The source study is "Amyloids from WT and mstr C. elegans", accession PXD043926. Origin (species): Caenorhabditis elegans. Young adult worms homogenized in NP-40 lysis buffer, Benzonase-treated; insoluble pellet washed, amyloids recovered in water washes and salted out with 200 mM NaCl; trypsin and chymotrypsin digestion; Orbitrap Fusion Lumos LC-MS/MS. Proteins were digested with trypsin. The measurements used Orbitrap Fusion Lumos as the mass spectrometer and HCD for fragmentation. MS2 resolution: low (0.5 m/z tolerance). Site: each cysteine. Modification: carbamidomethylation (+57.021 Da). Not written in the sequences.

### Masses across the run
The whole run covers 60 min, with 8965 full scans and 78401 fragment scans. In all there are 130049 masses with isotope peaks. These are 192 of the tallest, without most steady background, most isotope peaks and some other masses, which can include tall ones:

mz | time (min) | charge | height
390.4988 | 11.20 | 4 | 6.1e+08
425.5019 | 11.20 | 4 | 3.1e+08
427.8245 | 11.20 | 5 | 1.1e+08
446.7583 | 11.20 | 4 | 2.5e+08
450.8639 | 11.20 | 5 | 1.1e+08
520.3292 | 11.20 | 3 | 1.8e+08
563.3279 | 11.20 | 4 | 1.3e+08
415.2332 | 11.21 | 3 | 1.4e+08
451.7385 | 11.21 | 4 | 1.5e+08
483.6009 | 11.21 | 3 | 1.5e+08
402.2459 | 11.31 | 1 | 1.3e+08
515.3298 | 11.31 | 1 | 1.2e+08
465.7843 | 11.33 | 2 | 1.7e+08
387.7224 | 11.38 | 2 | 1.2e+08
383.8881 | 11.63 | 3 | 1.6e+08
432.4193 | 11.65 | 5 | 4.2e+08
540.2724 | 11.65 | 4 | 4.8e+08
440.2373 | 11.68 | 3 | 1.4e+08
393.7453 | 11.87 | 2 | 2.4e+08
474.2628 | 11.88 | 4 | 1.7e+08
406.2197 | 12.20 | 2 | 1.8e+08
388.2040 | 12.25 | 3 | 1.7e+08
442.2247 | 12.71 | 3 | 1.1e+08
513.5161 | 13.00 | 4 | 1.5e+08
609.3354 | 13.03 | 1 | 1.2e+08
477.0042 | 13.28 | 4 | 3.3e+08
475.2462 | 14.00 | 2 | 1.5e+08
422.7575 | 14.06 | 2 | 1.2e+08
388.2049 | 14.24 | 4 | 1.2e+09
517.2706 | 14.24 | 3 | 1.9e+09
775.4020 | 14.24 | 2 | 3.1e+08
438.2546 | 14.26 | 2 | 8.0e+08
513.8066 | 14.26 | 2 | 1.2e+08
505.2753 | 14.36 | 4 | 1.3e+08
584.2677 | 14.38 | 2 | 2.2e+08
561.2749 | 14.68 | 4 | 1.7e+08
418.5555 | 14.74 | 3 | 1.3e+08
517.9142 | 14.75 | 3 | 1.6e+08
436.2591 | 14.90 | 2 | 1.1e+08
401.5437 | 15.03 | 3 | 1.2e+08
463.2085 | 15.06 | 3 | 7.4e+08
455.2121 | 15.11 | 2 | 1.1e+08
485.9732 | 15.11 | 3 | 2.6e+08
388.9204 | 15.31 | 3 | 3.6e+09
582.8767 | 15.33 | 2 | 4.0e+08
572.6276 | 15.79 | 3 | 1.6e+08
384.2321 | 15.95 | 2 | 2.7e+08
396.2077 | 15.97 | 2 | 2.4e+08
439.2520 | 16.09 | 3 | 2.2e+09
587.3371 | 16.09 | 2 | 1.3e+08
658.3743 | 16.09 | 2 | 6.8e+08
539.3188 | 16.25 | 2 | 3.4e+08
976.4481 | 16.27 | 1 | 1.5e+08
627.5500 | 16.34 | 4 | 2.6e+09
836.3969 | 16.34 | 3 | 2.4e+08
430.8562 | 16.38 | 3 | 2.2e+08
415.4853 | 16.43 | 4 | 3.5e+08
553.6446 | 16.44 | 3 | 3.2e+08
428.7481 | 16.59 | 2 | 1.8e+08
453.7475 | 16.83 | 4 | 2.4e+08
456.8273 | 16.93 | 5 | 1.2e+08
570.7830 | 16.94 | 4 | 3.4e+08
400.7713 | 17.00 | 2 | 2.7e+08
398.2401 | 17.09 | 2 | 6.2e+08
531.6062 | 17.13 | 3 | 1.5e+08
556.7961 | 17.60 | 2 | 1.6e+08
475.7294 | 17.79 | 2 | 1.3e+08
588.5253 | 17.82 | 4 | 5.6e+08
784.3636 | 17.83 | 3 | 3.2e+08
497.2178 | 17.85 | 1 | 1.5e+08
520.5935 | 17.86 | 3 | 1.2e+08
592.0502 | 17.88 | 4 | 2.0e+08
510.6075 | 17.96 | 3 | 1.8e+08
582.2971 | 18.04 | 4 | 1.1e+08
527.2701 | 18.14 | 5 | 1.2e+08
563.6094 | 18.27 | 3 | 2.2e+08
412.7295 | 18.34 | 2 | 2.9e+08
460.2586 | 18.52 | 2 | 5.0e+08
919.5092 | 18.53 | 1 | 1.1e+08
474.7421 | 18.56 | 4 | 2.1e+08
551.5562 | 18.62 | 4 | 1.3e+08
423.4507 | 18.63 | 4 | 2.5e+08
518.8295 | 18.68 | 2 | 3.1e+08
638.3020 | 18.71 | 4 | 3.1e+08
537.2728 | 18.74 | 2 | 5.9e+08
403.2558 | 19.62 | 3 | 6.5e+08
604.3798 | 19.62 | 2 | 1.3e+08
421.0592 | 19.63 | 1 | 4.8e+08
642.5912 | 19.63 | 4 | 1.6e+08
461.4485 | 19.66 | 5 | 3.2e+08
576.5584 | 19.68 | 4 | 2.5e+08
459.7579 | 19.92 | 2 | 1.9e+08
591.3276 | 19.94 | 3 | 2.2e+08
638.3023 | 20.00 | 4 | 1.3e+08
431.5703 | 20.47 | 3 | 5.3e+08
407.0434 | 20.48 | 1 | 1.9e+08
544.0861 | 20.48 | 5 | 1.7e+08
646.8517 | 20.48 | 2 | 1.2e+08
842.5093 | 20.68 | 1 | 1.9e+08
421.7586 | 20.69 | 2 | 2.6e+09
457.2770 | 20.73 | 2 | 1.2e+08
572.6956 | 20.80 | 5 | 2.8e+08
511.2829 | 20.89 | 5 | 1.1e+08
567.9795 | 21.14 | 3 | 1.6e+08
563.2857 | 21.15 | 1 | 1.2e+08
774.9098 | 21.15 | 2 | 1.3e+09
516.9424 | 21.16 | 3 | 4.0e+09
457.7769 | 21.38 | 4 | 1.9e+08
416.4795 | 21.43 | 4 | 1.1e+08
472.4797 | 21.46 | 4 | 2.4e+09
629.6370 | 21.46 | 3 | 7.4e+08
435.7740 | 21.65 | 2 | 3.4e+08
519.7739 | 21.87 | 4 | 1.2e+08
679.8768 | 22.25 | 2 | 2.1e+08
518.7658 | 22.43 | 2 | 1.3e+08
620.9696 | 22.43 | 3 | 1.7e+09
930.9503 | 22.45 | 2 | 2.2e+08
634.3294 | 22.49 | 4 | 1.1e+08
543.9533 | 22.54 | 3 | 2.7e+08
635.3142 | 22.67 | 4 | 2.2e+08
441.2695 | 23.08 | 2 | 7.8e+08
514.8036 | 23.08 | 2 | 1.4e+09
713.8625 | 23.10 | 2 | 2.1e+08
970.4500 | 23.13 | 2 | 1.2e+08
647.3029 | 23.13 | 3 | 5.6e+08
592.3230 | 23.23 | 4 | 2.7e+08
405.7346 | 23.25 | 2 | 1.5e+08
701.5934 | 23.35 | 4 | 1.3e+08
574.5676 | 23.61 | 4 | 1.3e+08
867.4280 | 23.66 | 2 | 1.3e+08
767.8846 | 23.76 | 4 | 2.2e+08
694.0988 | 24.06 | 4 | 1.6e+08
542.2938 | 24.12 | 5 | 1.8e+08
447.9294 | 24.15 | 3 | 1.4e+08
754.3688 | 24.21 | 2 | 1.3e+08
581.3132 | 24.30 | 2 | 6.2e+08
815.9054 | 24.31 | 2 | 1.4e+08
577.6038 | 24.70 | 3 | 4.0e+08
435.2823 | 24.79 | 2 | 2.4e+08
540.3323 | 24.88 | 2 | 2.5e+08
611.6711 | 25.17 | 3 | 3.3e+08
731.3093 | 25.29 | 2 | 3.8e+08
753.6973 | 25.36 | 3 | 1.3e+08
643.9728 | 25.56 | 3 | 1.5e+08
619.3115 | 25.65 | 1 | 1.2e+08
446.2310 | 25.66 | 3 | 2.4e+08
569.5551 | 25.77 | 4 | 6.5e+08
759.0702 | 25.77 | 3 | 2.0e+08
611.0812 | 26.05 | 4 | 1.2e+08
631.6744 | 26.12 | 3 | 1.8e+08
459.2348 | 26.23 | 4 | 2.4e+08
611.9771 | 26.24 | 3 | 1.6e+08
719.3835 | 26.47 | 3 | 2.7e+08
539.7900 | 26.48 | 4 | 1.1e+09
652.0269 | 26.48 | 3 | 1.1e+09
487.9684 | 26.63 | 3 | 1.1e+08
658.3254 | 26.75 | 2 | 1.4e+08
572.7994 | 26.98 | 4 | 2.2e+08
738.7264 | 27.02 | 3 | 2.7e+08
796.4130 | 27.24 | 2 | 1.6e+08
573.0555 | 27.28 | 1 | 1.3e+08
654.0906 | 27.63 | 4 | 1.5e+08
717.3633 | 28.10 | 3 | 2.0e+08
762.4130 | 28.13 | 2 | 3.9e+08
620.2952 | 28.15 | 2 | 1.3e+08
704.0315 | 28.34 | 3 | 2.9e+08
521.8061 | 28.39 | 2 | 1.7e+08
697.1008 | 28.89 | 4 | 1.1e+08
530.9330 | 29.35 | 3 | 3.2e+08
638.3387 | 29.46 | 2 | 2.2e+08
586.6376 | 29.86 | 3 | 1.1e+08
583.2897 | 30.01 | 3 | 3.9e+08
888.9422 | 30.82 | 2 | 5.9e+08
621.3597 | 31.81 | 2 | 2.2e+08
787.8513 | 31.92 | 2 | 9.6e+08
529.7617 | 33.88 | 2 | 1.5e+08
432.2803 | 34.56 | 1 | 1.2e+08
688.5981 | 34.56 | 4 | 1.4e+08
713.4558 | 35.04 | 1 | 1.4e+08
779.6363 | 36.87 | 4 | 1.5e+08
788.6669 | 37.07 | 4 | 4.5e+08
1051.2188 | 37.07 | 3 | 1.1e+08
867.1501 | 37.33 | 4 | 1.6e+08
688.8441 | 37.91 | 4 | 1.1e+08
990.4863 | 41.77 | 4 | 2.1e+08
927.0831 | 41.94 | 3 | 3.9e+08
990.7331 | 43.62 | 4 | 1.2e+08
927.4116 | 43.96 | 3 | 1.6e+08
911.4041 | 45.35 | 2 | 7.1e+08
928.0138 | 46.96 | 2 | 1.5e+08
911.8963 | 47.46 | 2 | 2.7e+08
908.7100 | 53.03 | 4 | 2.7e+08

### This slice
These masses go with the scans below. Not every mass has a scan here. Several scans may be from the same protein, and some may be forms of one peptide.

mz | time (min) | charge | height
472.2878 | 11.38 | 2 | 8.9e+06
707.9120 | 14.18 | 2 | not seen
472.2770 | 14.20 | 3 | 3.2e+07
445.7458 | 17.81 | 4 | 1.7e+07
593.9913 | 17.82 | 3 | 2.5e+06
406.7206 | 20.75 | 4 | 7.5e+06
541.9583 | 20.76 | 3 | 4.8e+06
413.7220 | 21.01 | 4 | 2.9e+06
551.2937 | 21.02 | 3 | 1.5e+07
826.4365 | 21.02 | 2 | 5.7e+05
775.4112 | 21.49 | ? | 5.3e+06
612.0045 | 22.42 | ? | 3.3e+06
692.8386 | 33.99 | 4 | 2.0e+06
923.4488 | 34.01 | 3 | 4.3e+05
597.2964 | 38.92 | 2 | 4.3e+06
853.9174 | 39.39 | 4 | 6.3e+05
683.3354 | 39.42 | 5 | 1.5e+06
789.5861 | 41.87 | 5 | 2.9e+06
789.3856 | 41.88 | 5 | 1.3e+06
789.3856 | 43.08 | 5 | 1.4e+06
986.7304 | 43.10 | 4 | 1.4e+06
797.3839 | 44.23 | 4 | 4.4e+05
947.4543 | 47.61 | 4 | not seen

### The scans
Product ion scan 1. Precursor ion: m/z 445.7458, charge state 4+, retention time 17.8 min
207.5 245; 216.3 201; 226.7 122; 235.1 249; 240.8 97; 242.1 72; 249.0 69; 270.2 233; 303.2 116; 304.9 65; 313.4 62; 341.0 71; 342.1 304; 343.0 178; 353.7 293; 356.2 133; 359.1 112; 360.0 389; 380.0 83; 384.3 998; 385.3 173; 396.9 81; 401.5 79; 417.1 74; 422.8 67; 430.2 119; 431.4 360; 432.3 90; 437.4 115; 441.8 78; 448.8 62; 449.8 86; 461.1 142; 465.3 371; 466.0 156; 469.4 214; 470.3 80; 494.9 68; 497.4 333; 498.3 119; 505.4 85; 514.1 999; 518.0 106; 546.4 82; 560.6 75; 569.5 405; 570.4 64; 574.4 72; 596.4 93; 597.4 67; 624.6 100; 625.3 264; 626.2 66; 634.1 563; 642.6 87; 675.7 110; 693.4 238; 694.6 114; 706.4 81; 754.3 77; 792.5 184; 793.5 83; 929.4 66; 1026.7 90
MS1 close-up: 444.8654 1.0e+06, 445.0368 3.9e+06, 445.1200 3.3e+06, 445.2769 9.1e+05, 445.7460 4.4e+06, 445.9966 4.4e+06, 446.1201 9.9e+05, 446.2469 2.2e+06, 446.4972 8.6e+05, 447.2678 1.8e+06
Plausible peptides: {"RLNLQEPHVFDQRK": 0.99}
Source protein: Cytochrome b-c1 complex subunit 7 (CELE_T02H6.11, Q9N5E4)
Fragment matches:
| m/z | ion |
|---|---|
| 216.3 | y_3 2+ |
| 242.1 | a_2 |
| 270.2 | b_2 |
| 303.2 | y_2 |
| 313.4 | b_5 2+ |
| 384.3 | b_3 |
| 385.3 | b_3 13C |
| 396.9 | y_6 2+ |
| 431.4 | y_3 |
| 432.3 | y_3 13C |
| 465.3 | y_7 2+ |
| 469.4 | a_4 |
| 494.9 | b_8 2+ |
| 497.4 | b_4 |
| 498.3 | b_4 13C |
| 514.1 | y_8 2+ |
| 546.4 | y_4 |
| 569.5 | y_9-H2O 2+ |
| 625.3 | b_5 |
| 626.2 | b_5 13C |
| 642.6 | y_10 2+ |
| 675.7 | b_11 2+ |
| 693.4 | y_5 |
| 694.6 | y_5 13C |
| 754.3 | b_6 |
| 792.5 | y_6 |
| 793.5 | y_6 13C |
| 929.4 | y_7 |
| 1026.7 | y_8 |

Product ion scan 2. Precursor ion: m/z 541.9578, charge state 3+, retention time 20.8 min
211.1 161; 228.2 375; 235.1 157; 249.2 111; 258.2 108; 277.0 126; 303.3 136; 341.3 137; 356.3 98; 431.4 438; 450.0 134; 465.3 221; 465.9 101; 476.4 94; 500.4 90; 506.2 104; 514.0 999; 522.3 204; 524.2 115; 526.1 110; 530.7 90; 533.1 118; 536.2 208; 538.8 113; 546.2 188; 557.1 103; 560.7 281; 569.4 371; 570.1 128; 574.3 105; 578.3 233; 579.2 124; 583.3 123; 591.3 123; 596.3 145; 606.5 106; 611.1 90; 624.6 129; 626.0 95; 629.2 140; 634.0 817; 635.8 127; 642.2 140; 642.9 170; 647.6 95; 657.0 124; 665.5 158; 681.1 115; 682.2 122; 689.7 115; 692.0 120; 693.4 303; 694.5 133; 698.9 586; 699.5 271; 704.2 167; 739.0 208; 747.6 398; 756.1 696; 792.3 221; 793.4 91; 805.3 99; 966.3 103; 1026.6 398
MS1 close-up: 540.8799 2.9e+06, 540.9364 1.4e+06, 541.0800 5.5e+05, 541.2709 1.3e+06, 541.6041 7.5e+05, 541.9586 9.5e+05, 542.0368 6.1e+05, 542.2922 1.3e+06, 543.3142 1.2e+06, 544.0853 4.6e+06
Compared with scan 1, this peptide measures about 156.10 Da lighter. Recurring here: that scan's y_2, y_3, y_4, y_5, y_7 2+, y_8 and y_8 2+. Moved by the same mass: that scan's b_3 to 228.2 (b_2 here), b_4 to 341.3 (b_3 here).
Plausible peptides: {"LNLQEPHVFDQRK": 0.99}
Source protein: Cytochrome b-c1 complex subunit 7 (CELE_T02H6.11, Q9N5E4)
Fragment matches:
| m/z | ion |
|---|---|
| 228.2 | b_2 |
| 303.3 | y_2 |
| 341.3 | b_3 |
| 431.4 | y_3 |
| 465.3 | y_7 2+ |
| 514.0 | y_8 2+ |
| 536.2 | parent-H2O 3+ |
| 546.2 | y_4 |
| 569.4 | y_9-H2O 2+ |
| 578.3 | y_9 2+ |
| 693.4 | y_5 |
| 694.5 | y_5 13C |
| 698.9 | y_11 2+ |
| 756.1 | y_12 2+ |
| 1026.6 | y_8 |

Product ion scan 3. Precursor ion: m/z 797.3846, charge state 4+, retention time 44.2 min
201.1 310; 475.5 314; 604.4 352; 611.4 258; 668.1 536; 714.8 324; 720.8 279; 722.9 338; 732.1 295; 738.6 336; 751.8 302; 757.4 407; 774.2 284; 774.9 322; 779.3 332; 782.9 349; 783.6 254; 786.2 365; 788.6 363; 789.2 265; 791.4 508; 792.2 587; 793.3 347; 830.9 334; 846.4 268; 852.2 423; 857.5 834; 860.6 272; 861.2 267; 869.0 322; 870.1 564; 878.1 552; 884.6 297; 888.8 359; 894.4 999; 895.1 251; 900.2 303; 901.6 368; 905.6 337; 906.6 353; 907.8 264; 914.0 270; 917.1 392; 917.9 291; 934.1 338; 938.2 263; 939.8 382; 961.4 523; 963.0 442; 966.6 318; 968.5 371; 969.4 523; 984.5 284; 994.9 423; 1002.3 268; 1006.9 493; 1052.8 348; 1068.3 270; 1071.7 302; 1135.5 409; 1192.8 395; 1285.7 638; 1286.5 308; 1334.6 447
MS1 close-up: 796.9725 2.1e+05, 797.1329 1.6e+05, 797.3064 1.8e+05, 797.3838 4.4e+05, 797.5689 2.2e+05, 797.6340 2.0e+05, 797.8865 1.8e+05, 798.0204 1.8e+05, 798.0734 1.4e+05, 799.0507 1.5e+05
Plausible peptides: {"AEWTQWDQESWYLKPYLDEIEAEKK via the M+1 peak": 0.99}
Source protein: Cytochrome b-c1 complex subunit 7 (CELE_T02H6.11, Q9N5E4)
Fragment matches:
| m/z | ion |
|---|---|
| 201.1 | b_2 |
| 475.5 | y_4 |
| 604.4 | y_5 |
| 732.1 | y_12 2+ |
| 757.4 | y_18 3+ |
| 788.6 | y_13 2+ |
| 846.4 | y_7 |
| 857.5 | y_20 3+ |
| 861.2 | y_14-H2O 2+ or y_14-NH3 2+ |
| 870.1 | y_14 2+ |
| 900.2 | y_21 3+ or b_7-NH3 |
| 934.1 | y_22 3+ |
| 961.4 | y_8 |
| 963.0 | y_15 2+ |
| 1006.9 | y_16 2+ |
| 1135.5 | y_18 2+ |
| 1192.8 | y_19 2+ |
| 1285.7 | y_20 2+ |
| 1334.6 | y_11 |

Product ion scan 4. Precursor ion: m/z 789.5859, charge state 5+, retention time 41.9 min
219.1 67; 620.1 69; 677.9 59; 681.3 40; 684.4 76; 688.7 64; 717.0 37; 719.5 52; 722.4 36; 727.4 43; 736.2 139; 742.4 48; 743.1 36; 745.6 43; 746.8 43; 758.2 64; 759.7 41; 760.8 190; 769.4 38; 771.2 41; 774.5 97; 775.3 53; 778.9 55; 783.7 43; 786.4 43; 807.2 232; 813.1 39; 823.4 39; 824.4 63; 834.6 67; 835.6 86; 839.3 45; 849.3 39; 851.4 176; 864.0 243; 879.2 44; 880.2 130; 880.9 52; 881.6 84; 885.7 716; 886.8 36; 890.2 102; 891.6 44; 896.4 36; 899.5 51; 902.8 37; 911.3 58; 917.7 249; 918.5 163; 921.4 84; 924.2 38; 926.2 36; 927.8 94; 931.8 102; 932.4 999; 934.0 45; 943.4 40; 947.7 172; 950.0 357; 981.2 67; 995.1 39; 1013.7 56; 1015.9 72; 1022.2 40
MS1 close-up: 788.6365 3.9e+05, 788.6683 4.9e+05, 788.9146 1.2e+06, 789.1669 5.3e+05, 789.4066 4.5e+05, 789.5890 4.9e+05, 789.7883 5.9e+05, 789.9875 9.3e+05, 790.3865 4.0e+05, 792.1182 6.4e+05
Plausible peptides: {"FAWSNLWGGREYGLQFHDTYFEPAPEVTEALRR via the M+1 peak": 0.90}
Source protein: Cytochrome b-c1 complex subunit 7 (CELE_T02H6.11, Q9N5E4)
Fragment matches:
| m/z | ion |
|---|---|
| 219.1 | b_2 |
| 719.5 | b_6 |
| 807.2 | y_20 3+ |
| 890.2 | y_15 2+ |
| 947.7 | y_16 2+ |

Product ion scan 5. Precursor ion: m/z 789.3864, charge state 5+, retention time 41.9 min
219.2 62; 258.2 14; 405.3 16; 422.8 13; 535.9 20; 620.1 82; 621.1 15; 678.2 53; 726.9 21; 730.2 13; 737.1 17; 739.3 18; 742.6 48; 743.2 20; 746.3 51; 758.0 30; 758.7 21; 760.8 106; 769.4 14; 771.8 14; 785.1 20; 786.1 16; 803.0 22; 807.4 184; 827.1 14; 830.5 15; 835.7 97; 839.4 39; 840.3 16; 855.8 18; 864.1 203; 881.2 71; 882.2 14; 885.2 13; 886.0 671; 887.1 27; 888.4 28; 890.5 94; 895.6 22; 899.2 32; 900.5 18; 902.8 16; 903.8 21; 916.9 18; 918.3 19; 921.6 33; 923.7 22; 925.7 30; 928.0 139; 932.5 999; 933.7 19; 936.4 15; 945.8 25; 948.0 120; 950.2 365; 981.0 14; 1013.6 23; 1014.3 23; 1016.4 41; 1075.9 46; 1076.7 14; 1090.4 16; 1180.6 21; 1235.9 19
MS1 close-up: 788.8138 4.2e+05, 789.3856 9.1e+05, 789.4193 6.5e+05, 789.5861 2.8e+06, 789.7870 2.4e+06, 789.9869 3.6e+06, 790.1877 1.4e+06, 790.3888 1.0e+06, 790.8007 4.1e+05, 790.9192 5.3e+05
Plausible peptides: {"FAWSNLWGGREYGLQFHDTYFEPAPEVTEALRR": 0.95}
Source protein: Cytochrome b-c1 complex subunit 7 (CELE_T02H6.11, Q9N5E4)
Fragment matches:
| m/z | ion |
|---|---|
| 219.2 | b_2 |
| 535.9 | y_9 2+ |
| 620.1 | y_11 2+ |
| 726.9 | y_18 3+ |
| 758.0 | y_13 2+ |
| 807.4 | y_20 3+ |
| 839.4 | y_14 2+ |
| 888.4 | b_7-NH3 |
| 890.5 | y_15 2+ |
| 923.7 | y_23 3+ |
| 1013.6 | y_26 3+ |
| 1180.6 | y_30 3+ |

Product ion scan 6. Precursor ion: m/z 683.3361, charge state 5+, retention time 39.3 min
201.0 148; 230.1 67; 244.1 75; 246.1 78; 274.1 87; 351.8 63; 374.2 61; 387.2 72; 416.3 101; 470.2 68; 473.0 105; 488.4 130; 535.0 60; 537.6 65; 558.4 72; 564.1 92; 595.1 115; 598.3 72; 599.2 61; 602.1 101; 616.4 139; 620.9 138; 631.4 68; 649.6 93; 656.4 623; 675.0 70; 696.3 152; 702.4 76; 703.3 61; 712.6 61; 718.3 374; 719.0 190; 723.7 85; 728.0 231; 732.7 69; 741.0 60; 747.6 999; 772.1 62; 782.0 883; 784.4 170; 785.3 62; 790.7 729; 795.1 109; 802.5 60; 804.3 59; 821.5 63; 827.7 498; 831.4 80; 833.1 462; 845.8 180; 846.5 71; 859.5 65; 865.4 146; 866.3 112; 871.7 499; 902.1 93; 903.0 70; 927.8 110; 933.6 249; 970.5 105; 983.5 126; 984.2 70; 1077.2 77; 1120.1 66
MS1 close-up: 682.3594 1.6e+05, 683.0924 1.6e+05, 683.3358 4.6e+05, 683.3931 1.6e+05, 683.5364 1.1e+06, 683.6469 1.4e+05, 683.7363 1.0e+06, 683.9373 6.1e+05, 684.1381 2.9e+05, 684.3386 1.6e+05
Plausible peptides: {"AEWTQWDQESWYLKPYLDEIEAEKKAR": 0.99}
Source protein: Cytochrome b-c1 complex subunit 7 (CELE_T02H6.11, Q9N5E4)
Fragment matches:
| m/z | ion |
|---|---|
| 201.0 | b_2 |
| 246.1 | y_2 |
| 351.8 | y_6 2+ |
| 374.2 | y_3 |
| 387.2 | b_3 |
| 416.3 | y_7 2+ |
| 470.2 | b_4-H2O |
| 473.0 | y_8 2+ |
| 488.4 | b_4 |
| 537.6 | y_9 2+ |
| 564.1 | y_14 3+ |
| 595.1 | y_10 2+ |
| 598.3 | b_5-H2O |
| 602.1 | y_15 3+ |
| 616.4 | b_5 |
| 631.4 | y_5 |
| 656.4 | y_16 3+ |
| 702.4 | y_6 |
| 718.3 | y_17 3+ |
| 747.6 | y_18 3+ |
| 784.4 | b_6-H2O or y_19-H2O 3+ |
| 802.5 | b_6 |
| 831.4 | y_7 |
| 833.1 | y_20 3+ |
| 845.8 | y_14 2+ |
| 902.1 | y_15 2+ |
| 933.6 | y_22 3+ |
| 983.5 | y_16 2+ |
| 1120.1 | y_18 2+ |

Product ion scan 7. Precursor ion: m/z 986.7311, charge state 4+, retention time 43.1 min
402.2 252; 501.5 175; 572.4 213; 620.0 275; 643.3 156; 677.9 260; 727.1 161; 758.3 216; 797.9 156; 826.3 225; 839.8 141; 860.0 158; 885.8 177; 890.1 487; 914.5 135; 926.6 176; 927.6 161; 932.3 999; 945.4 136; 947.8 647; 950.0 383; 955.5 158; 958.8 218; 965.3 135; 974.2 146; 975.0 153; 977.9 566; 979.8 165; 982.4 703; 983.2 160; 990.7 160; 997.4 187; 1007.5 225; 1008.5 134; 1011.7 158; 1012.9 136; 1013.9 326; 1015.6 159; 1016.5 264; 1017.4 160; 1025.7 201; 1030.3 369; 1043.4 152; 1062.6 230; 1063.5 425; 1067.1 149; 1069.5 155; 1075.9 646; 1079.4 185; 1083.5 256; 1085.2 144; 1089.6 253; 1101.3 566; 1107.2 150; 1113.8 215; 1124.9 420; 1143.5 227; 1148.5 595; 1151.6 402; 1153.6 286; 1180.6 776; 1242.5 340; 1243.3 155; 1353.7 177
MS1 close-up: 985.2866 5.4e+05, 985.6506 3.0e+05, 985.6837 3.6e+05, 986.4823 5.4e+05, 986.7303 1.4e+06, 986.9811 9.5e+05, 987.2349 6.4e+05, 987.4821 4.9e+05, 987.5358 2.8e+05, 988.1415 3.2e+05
Plausible peptides: {"FAWSNLWGGREYGLQFHDTYFEPAPEVTEALRR via the M+1 peak": 0.95}
Source protein: Cytochrome b-c1 complex subunit 7 (CELE_T02H6.11, Q9N5E4)
Fragment matches:
| m/z | ion |
|---|---|
| 620.0 | y_11 2+ |
| 677.9 | y_17 3+ |
| 890.1 | y_15 2+ |
| 945.4 | b_8-NH3 |
| 947.8 | y_16 2+ |
| 955.5 | y_8-H2O |
| 1013.9 | y_26 3+ |
| 1025.7 | b_17 2+ |
| 1067.1 | b_27 3+ |
| 1075.9 | y_27 3+ |
| 1083.5 | b_18 2+ |
| 1089.6 | y_18 2+ |
| 1151.6 | y_29 3+ |
| 1153.6 | y_19 2+ |
| 1180.6 | y_30 3+ |
| 1242.5 | y_31 3+ |

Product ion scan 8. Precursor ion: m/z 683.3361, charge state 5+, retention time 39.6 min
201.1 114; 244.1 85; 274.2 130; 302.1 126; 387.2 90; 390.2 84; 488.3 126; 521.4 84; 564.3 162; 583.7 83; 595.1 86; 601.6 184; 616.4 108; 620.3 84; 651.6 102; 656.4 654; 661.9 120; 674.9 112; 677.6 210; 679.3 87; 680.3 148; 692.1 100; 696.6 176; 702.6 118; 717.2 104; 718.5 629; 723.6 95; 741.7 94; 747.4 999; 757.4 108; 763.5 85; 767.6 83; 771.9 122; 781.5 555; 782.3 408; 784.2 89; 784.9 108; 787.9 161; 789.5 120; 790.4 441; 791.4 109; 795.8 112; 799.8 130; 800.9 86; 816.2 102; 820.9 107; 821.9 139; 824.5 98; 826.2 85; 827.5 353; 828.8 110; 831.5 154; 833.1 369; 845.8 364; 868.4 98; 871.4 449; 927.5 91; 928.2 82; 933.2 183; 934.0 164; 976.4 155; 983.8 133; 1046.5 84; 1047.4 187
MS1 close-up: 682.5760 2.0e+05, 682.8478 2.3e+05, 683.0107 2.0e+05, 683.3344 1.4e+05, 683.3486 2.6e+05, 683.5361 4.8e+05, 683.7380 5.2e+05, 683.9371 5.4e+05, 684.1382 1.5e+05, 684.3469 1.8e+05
The same precursor as scan 6 and at about the same time. Shared peaks include scan 6's y_6, y_7, y_14 2+, y_16 2+, y_16 3+, y_17 3+, y_18 3+ and y_20 3+.
Plausible peptides: {"AEWTQWDQESWYLKPYLDEIEAEKKAR": 0.99}
Source protein: Cytochrome b-c1 complex subunit 7 (CELE_T02H6.11, Q9N5E4)
Fragment matches:
| m/z | ion |
|---|---|
| 201.1 | b_2 |
| 387.2 | b_3 |
| 488.3 | b_4 |
| 616.4 | b_5 |
| 656.4 | y_16 3+ |
| 702.6 | y_6 |
| 718.5 | y_17 3+ |
| 747.4 | y_18 3+ |
| 781.5 | y_13 2+ |
| 790.4 | y_19 3+ |
| 831.5 | y_7 |
| 833.1 | y_20 3+ |
| 845.8 | y_14 2+ |
| 871.4 | y_21 3+ |
| 983.8 | y_16 2+ |

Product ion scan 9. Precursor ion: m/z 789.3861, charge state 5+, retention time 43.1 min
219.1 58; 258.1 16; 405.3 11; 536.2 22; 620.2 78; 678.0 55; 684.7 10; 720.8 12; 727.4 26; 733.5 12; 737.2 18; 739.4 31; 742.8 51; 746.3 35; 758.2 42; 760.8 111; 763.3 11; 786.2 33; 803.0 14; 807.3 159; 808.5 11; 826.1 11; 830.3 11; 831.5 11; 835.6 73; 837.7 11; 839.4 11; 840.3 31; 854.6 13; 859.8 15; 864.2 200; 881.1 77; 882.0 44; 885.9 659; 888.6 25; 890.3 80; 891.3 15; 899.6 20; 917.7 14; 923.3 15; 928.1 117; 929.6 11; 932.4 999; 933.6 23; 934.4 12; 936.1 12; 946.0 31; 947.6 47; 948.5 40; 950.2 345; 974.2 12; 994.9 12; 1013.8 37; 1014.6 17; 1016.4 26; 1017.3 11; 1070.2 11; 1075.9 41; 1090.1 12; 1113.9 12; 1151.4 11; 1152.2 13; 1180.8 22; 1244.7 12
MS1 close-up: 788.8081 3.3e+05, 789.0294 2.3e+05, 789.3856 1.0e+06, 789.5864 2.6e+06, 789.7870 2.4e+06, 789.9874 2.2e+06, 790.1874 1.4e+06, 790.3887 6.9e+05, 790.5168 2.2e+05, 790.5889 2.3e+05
The same precursor as scan 5. Recurring here: scan 5's b_2, y_20 3+ and y_26 3+.
Plausible peptides: {"FAWSNLWGGREYGLQFHDTYFEPAPEVTEALRR": 0.99}
Source protein: Cytochrome b-c1 complex subunit 7 (CELE_T02H6.11, Q9N5E4)
Fragment matches:
| m/z | ion |
|---|---|
| 219.1 | b_2 |
| 727.4 | y_6-H2O |
| 807.3 | y_20 3+ |
| 947.6 | y_16 2+ |
| 1013.8 | y_26 3+ |
| 1075.9 | y_27 3+ |

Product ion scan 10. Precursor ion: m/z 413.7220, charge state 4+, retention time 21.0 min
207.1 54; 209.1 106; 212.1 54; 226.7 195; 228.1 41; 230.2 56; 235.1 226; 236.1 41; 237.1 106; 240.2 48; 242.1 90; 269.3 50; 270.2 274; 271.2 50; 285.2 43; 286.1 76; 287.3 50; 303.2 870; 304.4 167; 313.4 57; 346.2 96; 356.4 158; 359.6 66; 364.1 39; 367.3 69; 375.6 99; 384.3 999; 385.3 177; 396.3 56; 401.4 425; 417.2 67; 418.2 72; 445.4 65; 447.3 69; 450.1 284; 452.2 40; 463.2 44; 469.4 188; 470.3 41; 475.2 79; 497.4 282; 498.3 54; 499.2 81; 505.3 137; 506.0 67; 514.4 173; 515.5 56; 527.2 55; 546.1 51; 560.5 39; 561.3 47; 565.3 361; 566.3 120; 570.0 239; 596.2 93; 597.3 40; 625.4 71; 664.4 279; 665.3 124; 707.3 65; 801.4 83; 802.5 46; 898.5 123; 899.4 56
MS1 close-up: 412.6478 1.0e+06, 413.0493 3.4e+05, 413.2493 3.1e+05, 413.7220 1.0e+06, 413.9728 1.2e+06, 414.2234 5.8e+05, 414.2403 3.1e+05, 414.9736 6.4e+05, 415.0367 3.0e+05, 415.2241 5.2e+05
Relative to scan 1, the neutral mass is about 128.10 Da lighter. Shared peaks include that scan's b_2, b_3, b_4 and b_5. Shifted by that mass: scan 1's y_3 to 303.2 (y_2 here), y_4 to 418.2 (y_3 here), y_5 to 565.3 (y_4 here), y_6 to 664.4 (y_5 here), y_7 to 801.4 (y_6 here).
Plausible peptides: {"RLNLQEPHVFDQR": 0.99}
Source protein: Cytochrome b-c1 complex subunit 7 (CELE_T02H6.11, Q9N5E4)
Fragment matches:
| m/z | ion |
|---|---|
| 242.1 | a_2 |
| 270.2 | b_2 |
| 285.2 | y_2-H2O |
| 303.2 | y_2 |
| 367.3 | b_3-NH3 |
| 384.3 | b_3 |
| 385.3 | b_3 13C |
| 401.4 | y_6 2+ |
| 418.2 | y_3 |
| 450.1 | y_7 2+ |
| 469.4 | a_4 |
| 497.4 | b_4 |
| 498.3 | b_4 13C |
| 505.3 | y_8-H2O 2+ |
| 514.4 | y_8 2+ |
| 565.3 | y_4 |
| 566.3 | y_4 13C |
| 625.4 | b_5 |
| 664.4 | y_5 |
| 665.3 | y_5 13C |
| 801.4 | y_6 |
| 802.5 | y_6 13C |
| 898.5 | y_7 |
| 899.4 | y_7 13C |

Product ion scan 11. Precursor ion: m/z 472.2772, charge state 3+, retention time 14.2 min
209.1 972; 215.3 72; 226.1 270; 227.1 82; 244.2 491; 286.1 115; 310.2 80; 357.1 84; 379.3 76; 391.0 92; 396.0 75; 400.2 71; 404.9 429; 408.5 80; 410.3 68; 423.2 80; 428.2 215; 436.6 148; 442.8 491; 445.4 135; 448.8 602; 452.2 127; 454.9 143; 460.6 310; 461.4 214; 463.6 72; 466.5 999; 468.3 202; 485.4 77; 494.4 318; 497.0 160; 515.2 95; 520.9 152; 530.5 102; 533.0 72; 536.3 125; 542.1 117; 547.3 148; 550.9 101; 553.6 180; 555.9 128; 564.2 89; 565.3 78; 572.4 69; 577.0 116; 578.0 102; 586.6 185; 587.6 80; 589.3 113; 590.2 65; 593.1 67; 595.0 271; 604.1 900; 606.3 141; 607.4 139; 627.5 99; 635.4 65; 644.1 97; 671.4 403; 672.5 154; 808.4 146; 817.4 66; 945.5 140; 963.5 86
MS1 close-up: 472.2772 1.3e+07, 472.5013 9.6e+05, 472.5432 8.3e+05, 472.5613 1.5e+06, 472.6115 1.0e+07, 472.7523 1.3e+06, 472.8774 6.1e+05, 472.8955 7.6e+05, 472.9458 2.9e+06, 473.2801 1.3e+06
Plausible peptides: {"AHTLALHGEKLPK": 0.99}
Source protein: Cytochrome b-c1 complex subunit 7 (CELE_T02H6.11, Q9N5E4)
Fragment matches:
| m/z | ion |
|---|---|
| 209.1 | b_2 |
| 226.1 | y_2-H2O |
| 244.2 | y_2 |
| 310.2 | b_3 |
| 404.9 | y_7 2+ |
| 423.2 | b_4 |
| 448.8 | y_12 3+ |
| 466.5 | parent-H2O 3+ |
| 485.4 | y_4 |
| 494.4 | b_5 |
| 497.0 | y_9 2+ |
| 520.9 | b_10-H2O 2+ |
| 553.6 | y_10 2+ |
| 586.6 | b_11 2+ |
| 595.0 | y_11-H2O 2+ |
| 604.1 | y_11 2+ |
| 671.4 | y_6 |
| 808.4 | y_7 |

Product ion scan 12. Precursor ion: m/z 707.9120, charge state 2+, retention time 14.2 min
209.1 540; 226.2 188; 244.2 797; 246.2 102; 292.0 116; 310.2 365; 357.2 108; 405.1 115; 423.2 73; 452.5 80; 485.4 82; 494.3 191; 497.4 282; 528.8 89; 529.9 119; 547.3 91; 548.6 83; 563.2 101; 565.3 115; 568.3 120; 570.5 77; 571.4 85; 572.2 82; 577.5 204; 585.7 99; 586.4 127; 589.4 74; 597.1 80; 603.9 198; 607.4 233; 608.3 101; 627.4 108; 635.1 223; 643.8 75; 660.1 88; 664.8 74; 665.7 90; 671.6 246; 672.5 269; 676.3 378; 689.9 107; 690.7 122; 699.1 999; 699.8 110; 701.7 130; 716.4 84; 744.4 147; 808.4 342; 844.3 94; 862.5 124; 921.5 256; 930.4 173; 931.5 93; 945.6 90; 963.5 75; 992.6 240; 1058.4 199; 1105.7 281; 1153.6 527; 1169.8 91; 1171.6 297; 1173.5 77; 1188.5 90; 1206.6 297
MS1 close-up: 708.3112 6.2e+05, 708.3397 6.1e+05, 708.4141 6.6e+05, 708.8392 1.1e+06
Same neutral mass as scan 11, in a different charge state and at about the same time. Recurring here: that scan's b_2, b_3, b_4, b_5, y_2, y_4, y_7 and y_11 2+.
Plausible peptides: {"AHTLALHGEKLPK": 0.99}
Source protein: Cytochrome b-c1 complex subunit 7 (CELE_T02H6.11, Q9N5E4)
Fragment matches:
| m/z | ion |
|---|---|
| 209.1 | b_2 |
| 226.2 | y_2-H2O |
| 244.2 | y_2 |
| 292.0 | b_3-H2O |
| 310.2 | b_3 |
| 357.2 | y_3 |
| 423.2 | b_4 |
| 485.4 | y_4 |
| 494.3 | b_5 |
| 589.4 | b_6-H2O |
| 603.9 | y_11 2+ |
| 607.4 | b_6 |
| 608.3 | b_6 13C |
| 672.5 | y_12 2+ |
| 699.1 | parent-H2O 2+ |
| 716.4 | a_7 |
| 744.4 | b_7 |
| 808.4 | y_7 |
| 921.5 | y_8 |
| 930.4 | b_9 |
| 931.5 | b_9 13C |
| 992.6 | y_9 |
| 1105.7 | y_10 |
| 1153.6 | b_11-H2O |
| 1171.6 | b_11 |
| 1206.6 | y_11 |

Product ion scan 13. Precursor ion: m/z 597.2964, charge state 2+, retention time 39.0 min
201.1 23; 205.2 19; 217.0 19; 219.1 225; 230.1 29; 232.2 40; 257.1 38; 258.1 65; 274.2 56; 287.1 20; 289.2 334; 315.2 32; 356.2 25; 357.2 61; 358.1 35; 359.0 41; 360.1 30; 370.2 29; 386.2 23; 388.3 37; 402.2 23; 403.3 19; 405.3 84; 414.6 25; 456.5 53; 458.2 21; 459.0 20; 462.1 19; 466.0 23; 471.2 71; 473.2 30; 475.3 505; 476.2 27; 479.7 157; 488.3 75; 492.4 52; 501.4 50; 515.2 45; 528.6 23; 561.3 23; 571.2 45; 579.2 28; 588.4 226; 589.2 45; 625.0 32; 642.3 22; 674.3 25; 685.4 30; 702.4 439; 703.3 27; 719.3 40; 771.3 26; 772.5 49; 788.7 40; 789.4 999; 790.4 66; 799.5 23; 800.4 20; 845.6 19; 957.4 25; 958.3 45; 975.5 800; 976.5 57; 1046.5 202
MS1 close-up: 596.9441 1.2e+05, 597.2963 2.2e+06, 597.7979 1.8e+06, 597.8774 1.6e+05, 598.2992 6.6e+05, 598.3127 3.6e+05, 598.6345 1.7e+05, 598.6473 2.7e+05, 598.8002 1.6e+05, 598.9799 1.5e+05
Plausible peptides: {"FAWSNLWGGR": 0.99}
Source protein: Cytochrome b-c1 complex subunit 7 (CELE_T02H6.11, Q9N5E4)
Fragment matches:
| m/z | ion |
|---|---|
| 201.1 | b_2-H2O |
| 219.1 | b_2 |
| 232.2 | y_2 |
| 289.2 | y_3 |
| 405.3 | b_3 |
| 475.3 | y_4 |
| 476.2 | y_4 13C |
| 479.7 | y_8-H2O 2+ or y_8-NH3 2+ |
| 488.3 | y_8 2+ |
| 685.4 | y_6-NH3 |
| 702.4 | y_6 |
| 703.3 | y_6 13C |
| 719.3 | b_6 |
| 771.3 | y_7-H2O |
| 789.4 | y_7 |
| 790.4 | y_7 13C |
| 957.4 | y_8-H2O |
| 975.5 | y_8 |
| 976.5 | y_8 13C |
| 1046.5 | y_9 |

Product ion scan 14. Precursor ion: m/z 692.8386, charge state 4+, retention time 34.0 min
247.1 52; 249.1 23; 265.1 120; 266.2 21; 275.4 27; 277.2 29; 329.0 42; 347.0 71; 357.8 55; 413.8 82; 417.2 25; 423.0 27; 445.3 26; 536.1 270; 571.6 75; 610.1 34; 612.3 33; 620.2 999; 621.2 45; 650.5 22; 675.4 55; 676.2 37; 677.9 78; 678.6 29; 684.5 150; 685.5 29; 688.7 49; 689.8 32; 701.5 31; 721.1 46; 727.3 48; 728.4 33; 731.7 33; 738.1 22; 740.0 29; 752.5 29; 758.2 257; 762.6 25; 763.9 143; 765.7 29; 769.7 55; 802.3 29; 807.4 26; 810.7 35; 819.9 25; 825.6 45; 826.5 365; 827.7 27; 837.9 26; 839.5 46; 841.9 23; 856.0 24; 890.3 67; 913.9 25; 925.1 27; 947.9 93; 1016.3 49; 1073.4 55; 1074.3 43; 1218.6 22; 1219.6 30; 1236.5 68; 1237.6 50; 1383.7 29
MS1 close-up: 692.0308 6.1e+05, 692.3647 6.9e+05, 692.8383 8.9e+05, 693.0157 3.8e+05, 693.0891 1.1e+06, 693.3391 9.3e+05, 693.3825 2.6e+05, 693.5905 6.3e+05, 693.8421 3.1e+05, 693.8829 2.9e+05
Against scan 5, the neutral mass is about 1174.57 Da lighter. Recurring here: that scan's y_9 2+, y_11 2+, y_13 2+ and y_14 2+.
Plausible peptides: {"EYGLQFHDTYFEPAPEVTEALRR": 0.99}
Source protein: Cytochrome b-c1 complex subunit 7 (CELE_T02H6.11, Q9N5E4)
Fragment matches:
| m/z | ion |
|---|---|
| 265.1 | a_2 |
| 413.8 | y_11 3+ |
| 445.3 | b_4-H2O |
| 536.1 | y_9 2+ |
| 620.2 | y_11 2+ |
| 684.5 | y_12 2+ |
| 701.5 | b_11 2+ |
| 758.2 | y_13 2+ |
| 826.5 | y_21 3+ or y_7-H2O |
| 839.5 | y_14 2+ |
| 947.9 | y_16 2+ |
| 1073.4 | b_9-H2O |
| 1074.3 | b_9-H2O 13C |
| 1219.6 | b_21 2+ |
| 1236.5 | b_10-H2O |
| 1237.6 | b_10-H2O 13C |

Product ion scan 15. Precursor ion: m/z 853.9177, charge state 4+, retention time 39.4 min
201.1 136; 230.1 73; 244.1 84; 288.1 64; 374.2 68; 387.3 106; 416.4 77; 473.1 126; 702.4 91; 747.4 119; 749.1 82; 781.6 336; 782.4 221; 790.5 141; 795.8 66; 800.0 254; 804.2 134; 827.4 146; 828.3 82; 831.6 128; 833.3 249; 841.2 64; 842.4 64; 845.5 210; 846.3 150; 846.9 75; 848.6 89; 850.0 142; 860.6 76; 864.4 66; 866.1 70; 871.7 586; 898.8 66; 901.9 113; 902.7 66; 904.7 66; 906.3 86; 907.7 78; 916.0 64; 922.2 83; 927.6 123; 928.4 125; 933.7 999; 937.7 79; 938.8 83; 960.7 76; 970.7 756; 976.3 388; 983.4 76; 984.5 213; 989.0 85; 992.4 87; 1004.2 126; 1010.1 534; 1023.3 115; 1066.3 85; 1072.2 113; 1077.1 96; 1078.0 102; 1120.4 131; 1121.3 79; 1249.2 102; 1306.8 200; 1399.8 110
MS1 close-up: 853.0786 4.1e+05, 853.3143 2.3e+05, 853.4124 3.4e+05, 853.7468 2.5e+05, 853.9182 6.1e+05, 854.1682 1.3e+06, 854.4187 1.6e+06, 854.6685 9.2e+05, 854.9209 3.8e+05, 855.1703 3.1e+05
The same neutral mass as scan 6, at another charge and at about the same time. The peaks in common include that scan's y_7, y_7 2+, y_8 2+, y_14 2+, y_15 2+, y_16 2+, y_18 2+ and y_18 3+.
Plausible peptides: {"AEWTQWDQESWYLKPYLDEIEAEKKAR": 0.90}
Source protein: Cytochrome b-c1 complex subunit 7 (CELE_T02H6.11, Q9N5E4)
Fragment matches:
| m/z | ion |
|---|---|
| 201.1 | b_2 |
| 374.2 | y_3 |
| 387.3 | b_3 |
| 416.4 | y_7 2+ |
| 473.1 | y_8 2+ |
| 702.4 | y_6 |
| 747.4 | y_18 3+ |
| 781.6 | y_13 2+ |
| 831.6 | y_7 |
| 845.5 | y_14 2+ |
| 901.9 | y_15 2+ |
| 983.4 | y_16 2+ |
| 1120.4 | y_18 2+ |

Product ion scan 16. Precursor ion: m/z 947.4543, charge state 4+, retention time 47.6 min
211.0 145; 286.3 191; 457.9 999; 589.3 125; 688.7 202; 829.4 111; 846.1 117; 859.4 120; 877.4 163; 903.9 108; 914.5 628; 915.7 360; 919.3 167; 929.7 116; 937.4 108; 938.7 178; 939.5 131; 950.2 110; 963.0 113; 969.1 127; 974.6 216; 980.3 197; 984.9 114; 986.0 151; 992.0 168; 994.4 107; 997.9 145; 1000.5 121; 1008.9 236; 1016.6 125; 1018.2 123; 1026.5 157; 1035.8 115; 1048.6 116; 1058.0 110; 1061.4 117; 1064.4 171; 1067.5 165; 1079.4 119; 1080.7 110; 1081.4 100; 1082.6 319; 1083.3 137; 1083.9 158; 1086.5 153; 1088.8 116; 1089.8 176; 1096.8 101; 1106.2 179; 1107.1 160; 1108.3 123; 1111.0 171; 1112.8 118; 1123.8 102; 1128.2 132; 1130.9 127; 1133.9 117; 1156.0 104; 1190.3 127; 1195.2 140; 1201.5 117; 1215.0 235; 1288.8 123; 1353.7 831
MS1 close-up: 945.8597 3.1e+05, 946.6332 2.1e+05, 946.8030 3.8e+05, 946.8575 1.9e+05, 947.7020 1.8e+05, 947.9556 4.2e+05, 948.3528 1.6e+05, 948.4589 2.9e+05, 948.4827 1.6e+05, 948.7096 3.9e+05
Plausible peptides: {"FAWSNLWGGREYGLQFHDTYFEPAPEVTEALR": 0.90}
Source protein: Cytochrome b-c1 complex subunit 7 (CELE_T02H6.11, Q9N5E4)
Fragment matches:
| m/z | ion |
|---|---|
| 457.9 | y_8 2+ |
| 589.3 | y_5 or b_5-NH3 |
| 688.7 | y_6 |
| 914.5 | y_8 |
| 1082.6 | y_10 |
| 1083.3 | b_18 2+ |
| 1133.9 | b_19 2+ |
| 1288.8 | b_21 2+ |

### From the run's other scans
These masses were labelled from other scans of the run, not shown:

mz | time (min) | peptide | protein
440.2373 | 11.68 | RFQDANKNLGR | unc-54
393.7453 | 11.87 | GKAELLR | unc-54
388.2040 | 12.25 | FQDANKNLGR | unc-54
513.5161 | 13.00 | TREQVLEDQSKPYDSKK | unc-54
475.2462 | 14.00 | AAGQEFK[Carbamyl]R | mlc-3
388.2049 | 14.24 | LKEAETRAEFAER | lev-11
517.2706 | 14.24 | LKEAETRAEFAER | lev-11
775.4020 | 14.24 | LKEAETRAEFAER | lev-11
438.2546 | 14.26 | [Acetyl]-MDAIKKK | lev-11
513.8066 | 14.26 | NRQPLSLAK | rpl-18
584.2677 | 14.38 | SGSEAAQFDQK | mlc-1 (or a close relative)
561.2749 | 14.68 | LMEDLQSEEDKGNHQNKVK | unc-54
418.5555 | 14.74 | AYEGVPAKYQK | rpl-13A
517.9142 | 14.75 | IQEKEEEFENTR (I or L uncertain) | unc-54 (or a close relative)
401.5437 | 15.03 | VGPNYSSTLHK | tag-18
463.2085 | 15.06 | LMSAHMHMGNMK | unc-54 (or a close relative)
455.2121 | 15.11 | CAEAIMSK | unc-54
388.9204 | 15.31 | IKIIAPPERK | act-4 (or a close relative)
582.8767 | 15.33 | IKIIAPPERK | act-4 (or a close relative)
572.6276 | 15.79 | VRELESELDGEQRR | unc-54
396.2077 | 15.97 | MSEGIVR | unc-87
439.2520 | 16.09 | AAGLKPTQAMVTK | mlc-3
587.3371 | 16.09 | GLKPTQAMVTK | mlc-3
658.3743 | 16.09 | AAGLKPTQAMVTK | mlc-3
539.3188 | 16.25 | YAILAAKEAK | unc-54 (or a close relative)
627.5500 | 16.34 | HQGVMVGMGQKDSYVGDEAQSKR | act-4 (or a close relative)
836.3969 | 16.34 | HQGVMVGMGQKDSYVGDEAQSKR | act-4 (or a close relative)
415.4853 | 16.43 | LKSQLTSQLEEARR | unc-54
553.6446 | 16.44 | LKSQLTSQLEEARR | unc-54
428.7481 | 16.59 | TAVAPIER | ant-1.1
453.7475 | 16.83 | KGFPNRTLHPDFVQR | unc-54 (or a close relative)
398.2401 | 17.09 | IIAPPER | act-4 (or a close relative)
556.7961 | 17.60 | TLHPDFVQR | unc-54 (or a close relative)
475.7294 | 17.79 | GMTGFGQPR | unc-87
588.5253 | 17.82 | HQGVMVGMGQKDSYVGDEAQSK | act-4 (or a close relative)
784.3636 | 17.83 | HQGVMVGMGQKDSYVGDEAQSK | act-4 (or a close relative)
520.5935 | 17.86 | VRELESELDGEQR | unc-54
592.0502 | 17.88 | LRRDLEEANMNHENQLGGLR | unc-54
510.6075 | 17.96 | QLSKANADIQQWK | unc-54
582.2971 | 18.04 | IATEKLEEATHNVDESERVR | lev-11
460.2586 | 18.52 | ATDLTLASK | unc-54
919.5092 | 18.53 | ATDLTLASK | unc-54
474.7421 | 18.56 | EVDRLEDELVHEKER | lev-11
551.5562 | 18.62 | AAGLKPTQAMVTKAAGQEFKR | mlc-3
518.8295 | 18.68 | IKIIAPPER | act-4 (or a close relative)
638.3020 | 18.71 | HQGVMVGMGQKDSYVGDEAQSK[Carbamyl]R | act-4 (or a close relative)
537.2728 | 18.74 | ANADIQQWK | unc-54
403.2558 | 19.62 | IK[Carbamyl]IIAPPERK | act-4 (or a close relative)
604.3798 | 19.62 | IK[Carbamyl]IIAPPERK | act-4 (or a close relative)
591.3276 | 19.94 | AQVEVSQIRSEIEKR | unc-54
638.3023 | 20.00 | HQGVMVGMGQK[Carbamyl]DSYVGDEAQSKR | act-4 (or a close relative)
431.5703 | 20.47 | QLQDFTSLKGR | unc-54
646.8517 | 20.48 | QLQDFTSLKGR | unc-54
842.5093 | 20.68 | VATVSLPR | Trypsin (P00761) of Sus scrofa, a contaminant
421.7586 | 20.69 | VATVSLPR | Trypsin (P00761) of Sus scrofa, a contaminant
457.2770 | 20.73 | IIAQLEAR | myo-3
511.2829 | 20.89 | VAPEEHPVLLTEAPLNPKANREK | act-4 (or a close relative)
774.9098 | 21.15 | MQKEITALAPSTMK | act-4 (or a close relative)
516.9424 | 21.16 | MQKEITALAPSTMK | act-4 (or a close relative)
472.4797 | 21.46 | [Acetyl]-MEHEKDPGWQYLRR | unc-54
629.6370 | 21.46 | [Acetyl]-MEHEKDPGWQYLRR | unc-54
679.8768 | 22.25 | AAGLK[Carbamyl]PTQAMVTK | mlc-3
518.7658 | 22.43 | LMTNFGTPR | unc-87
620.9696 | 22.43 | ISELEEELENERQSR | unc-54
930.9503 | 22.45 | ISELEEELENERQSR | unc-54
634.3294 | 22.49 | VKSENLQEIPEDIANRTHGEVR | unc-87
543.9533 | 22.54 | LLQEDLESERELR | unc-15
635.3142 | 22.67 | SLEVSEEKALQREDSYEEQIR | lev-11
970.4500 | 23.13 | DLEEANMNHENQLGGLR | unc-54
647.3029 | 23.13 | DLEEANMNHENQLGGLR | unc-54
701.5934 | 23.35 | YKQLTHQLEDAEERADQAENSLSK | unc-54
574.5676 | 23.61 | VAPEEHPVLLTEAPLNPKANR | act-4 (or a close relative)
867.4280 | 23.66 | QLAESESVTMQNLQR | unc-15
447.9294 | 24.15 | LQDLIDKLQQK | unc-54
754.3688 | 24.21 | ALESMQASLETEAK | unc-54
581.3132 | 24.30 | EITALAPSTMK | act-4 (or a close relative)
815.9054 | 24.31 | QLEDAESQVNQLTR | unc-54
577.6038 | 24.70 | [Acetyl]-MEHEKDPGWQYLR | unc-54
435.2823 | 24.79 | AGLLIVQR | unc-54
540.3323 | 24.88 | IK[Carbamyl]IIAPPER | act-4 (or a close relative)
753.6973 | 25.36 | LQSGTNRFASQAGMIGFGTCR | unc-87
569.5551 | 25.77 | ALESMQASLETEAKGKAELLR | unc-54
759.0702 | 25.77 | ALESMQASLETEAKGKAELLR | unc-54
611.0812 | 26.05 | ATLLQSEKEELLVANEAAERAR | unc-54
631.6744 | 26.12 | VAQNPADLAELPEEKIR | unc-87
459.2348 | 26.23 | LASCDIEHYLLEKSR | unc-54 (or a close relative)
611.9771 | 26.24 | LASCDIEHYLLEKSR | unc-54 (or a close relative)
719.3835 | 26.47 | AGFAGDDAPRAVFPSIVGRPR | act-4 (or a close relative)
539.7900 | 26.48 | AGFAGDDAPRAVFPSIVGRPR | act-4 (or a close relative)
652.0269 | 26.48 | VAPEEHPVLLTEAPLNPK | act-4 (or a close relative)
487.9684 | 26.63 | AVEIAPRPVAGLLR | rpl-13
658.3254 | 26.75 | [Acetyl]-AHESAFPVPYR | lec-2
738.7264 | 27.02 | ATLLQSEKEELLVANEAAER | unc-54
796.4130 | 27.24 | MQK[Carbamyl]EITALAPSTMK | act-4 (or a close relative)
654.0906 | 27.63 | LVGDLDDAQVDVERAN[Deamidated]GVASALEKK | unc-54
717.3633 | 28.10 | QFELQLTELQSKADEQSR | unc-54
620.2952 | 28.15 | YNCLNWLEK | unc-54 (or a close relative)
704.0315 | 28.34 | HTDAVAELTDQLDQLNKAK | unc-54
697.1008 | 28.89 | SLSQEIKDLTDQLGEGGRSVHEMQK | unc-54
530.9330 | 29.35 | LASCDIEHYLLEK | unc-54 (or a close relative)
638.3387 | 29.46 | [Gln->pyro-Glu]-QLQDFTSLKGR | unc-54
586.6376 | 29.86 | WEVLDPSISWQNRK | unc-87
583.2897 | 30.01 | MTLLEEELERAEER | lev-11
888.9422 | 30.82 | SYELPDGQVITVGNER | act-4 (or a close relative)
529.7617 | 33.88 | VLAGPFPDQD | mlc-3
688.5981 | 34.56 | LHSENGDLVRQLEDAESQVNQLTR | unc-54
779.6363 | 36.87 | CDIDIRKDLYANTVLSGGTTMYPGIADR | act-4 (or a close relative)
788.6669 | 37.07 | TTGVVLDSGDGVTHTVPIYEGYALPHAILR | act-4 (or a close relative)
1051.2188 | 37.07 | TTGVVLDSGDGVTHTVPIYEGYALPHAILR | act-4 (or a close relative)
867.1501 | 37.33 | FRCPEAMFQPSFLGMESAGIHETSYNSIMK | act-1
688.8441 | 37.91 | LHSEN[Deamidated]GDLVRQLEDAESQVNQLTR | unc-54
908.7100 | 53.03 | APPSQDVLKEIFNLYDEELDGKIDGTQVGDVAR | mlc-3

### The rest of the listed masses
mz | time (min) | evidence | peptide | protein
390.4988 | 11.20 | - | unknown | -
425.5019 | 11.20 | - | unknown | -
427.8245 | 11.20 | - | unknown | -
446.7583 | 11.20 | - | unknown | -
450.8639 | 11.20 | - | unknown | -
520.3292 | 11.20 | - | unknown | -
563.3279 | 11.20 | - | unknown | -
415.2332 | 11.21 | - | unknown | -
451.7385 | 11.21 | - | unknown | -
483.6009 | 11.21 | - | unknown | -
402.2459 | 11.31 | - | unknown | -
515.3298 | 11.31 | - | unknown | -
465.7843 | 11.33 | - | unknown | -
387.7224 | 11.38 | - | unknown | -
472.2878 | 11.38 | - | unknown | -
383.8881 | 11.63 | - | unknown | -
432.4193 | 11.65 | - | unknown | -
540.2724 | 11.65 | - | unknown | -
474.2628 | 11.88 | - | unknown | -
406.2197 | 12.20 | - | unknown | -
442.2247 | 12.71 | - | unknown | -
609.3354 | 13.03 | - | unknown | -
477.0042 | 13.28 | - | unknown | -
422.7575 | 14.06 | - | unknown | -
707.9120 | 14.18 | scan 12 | AHTLALHGEKLPK | Cytochrome b-c1 complex subunit 7 (Q9N5E4)
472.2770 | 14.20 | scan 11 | AHTLALHGEKLPK | Cytochrome b-c1 complex subunit 7 (Q9N5E4)
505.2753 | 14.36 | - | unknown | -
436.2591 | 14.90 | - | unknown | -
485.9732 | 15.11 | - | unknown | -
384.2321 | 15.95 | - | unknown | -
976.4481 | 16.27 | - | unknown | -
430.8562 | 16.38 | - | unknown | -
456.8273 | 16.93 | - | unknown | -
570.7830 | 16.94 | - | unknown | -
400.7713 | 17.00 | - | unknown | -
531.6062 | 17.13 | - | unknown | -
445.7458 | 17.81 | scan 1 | RLNLQEPHVFDQRK | Cytochrome b-c1 complex subunit 7 (Q9N5E4)
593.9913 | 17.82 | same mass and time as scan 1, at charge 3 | RLNLQEPHVFDQRK | Cytochrome b-c1 complex subunit 7 (Q9N5E4)
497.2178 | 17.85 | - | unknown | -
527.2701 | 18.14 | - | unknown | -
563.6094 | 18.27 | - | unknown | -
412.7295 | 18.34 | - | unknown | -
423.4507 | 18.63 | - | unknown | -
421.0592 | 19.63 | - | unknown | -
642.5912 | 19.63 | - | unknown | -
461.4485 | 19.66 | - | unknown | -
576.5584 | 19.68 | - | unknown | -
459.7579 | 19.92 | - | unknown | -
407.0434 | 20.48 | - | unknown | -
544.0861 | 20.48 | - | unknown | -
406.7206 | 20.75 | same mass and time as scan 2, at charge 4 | LNLQEPHVFDQRK | Cytochrome b-c1 complex subunit 7 (Q9N5E4)
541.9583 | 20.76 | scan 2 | LNLQEPHVFDQRK | Cytochrome b-c1 complex subunit 7 (Q9N5E4)
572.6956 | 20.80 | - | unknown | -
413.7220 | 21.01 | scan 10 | RLNLQEPHVFDQR | Cytochrome b-c1 complex subunit 7 (Q9N5E4)
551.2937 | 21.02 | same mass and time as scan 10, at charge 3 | RLNLQEPHVFDQR | Cytochrome b-c1 complex subunit 7 (Q9N5E4)
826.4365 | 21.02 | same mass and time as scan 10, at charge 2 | RLNLQEPHVFDQR | Cytochrome b-c1 complex subunit 7 (Q9N5E4)
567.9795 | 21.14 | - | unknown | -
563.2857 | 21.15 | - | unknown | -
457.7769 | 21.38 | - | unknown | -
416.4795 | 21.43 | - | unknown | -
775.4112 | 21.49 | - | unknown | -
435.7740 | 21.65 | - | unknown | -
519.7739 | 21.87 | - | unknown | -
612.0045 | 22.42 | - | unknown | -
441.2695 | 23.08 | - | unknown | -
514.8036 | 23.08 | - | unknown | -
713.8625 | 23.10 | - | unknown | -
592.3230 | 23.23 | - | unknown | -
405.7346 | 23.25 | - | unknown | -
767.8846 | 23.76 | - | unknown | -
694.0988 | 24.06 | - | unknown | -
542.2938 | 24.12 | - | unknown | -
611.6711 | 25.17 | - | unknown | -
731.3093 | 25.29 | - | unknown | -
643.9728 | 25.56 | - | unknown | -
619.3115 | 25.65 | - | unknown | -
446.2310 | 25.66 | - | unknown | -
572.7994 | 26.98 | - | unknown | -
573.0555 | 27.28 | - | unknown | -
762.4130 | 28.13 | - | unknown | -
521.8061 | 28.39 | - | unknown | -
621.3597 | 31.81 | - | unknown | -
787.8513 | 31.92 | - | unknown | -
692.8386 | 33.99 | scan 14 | EYGLQFHDTYFEPAPEVTEALRR | Cytochrome b-c1 complex subunit 7 (Q9N5E4)
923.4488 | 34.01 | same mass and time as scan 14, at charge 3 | EYGLQFHDTYFEPAPEVTEALRR | Cytochrome b-c1 complex subunit 7 (Q9N5E4)
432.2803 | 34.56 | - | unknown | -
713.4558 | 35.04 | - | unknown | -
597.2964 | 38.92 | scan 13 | FAWSNLWGGR | Cytochrome b-c1 complex subunit 7 (Q9N5E4)
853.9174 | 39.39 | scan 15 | AEWTQWDQESWYLKPYLDEIEAEKKAR | Cytochrome b-c1 complex subunit 7 (Q9N5E4)
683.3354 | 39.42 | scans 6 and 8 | AEWTQWDQESWYLKPYLDEIEAEKKAR | Cytochrome b-c1 complex subunit 7 (Q9N5E4)
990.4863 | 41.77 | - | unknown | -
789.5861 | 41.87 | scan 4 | FAWSNLWGGREYGLQFHDTYFEPAPEVTEALRR via the M+1 peak | Cytochrome b-c1 complex subunit 7 (Q9N5E4)
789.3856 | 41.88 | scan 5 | FAWSNLWGGREYGLQFHDTYFEPAPEVTEALRR | Cytochrome b-c1 complex subunit 7 (Q9N5E4)
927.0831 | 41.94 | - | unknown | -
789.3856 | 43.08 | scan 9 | FAWSNLWGGREYGLQFHDTYFEPAPEVTEALRR | Cytochrome b-c1 complex subunit 7 (Q9N5E4)
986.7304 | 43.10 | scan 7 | FAWSNLWGGREYGLQFHDTYFEPAPEVTEALRR via the M+1 peak | Cytochrome b-c1 complex subunit 7 (Q9N5E4)
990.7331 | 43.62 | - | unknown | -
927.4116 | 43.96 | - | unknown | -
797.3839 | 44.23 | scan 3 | AEWTQWDQESWYLKPYLDEIEAEKK via the M+1 peak | Cytochrome b-c1 complex subunit 7 (Q9N5E4)
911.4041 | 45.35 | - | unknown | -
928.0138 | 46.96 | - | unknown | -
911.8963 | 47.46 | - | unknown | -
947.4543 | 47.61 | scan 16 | FAWSNLWGGREYGLQFHDTYFEPAPEVTEALR | Cytochrome b-c1 complex subunit 7 (Q9N5E4)

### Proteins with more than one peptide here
- Scans 1, 2, 3, 4, 5, 6, 7, 8, 9, 10, 11, 12, 13, 14, 15 and 16: 10 peptides of Cytochrome b-c1 complex subunit 7 (CELE_T02H6.11, Q9N5E4). These scans cover residues 25-70 and 76-115 of its 130 residues.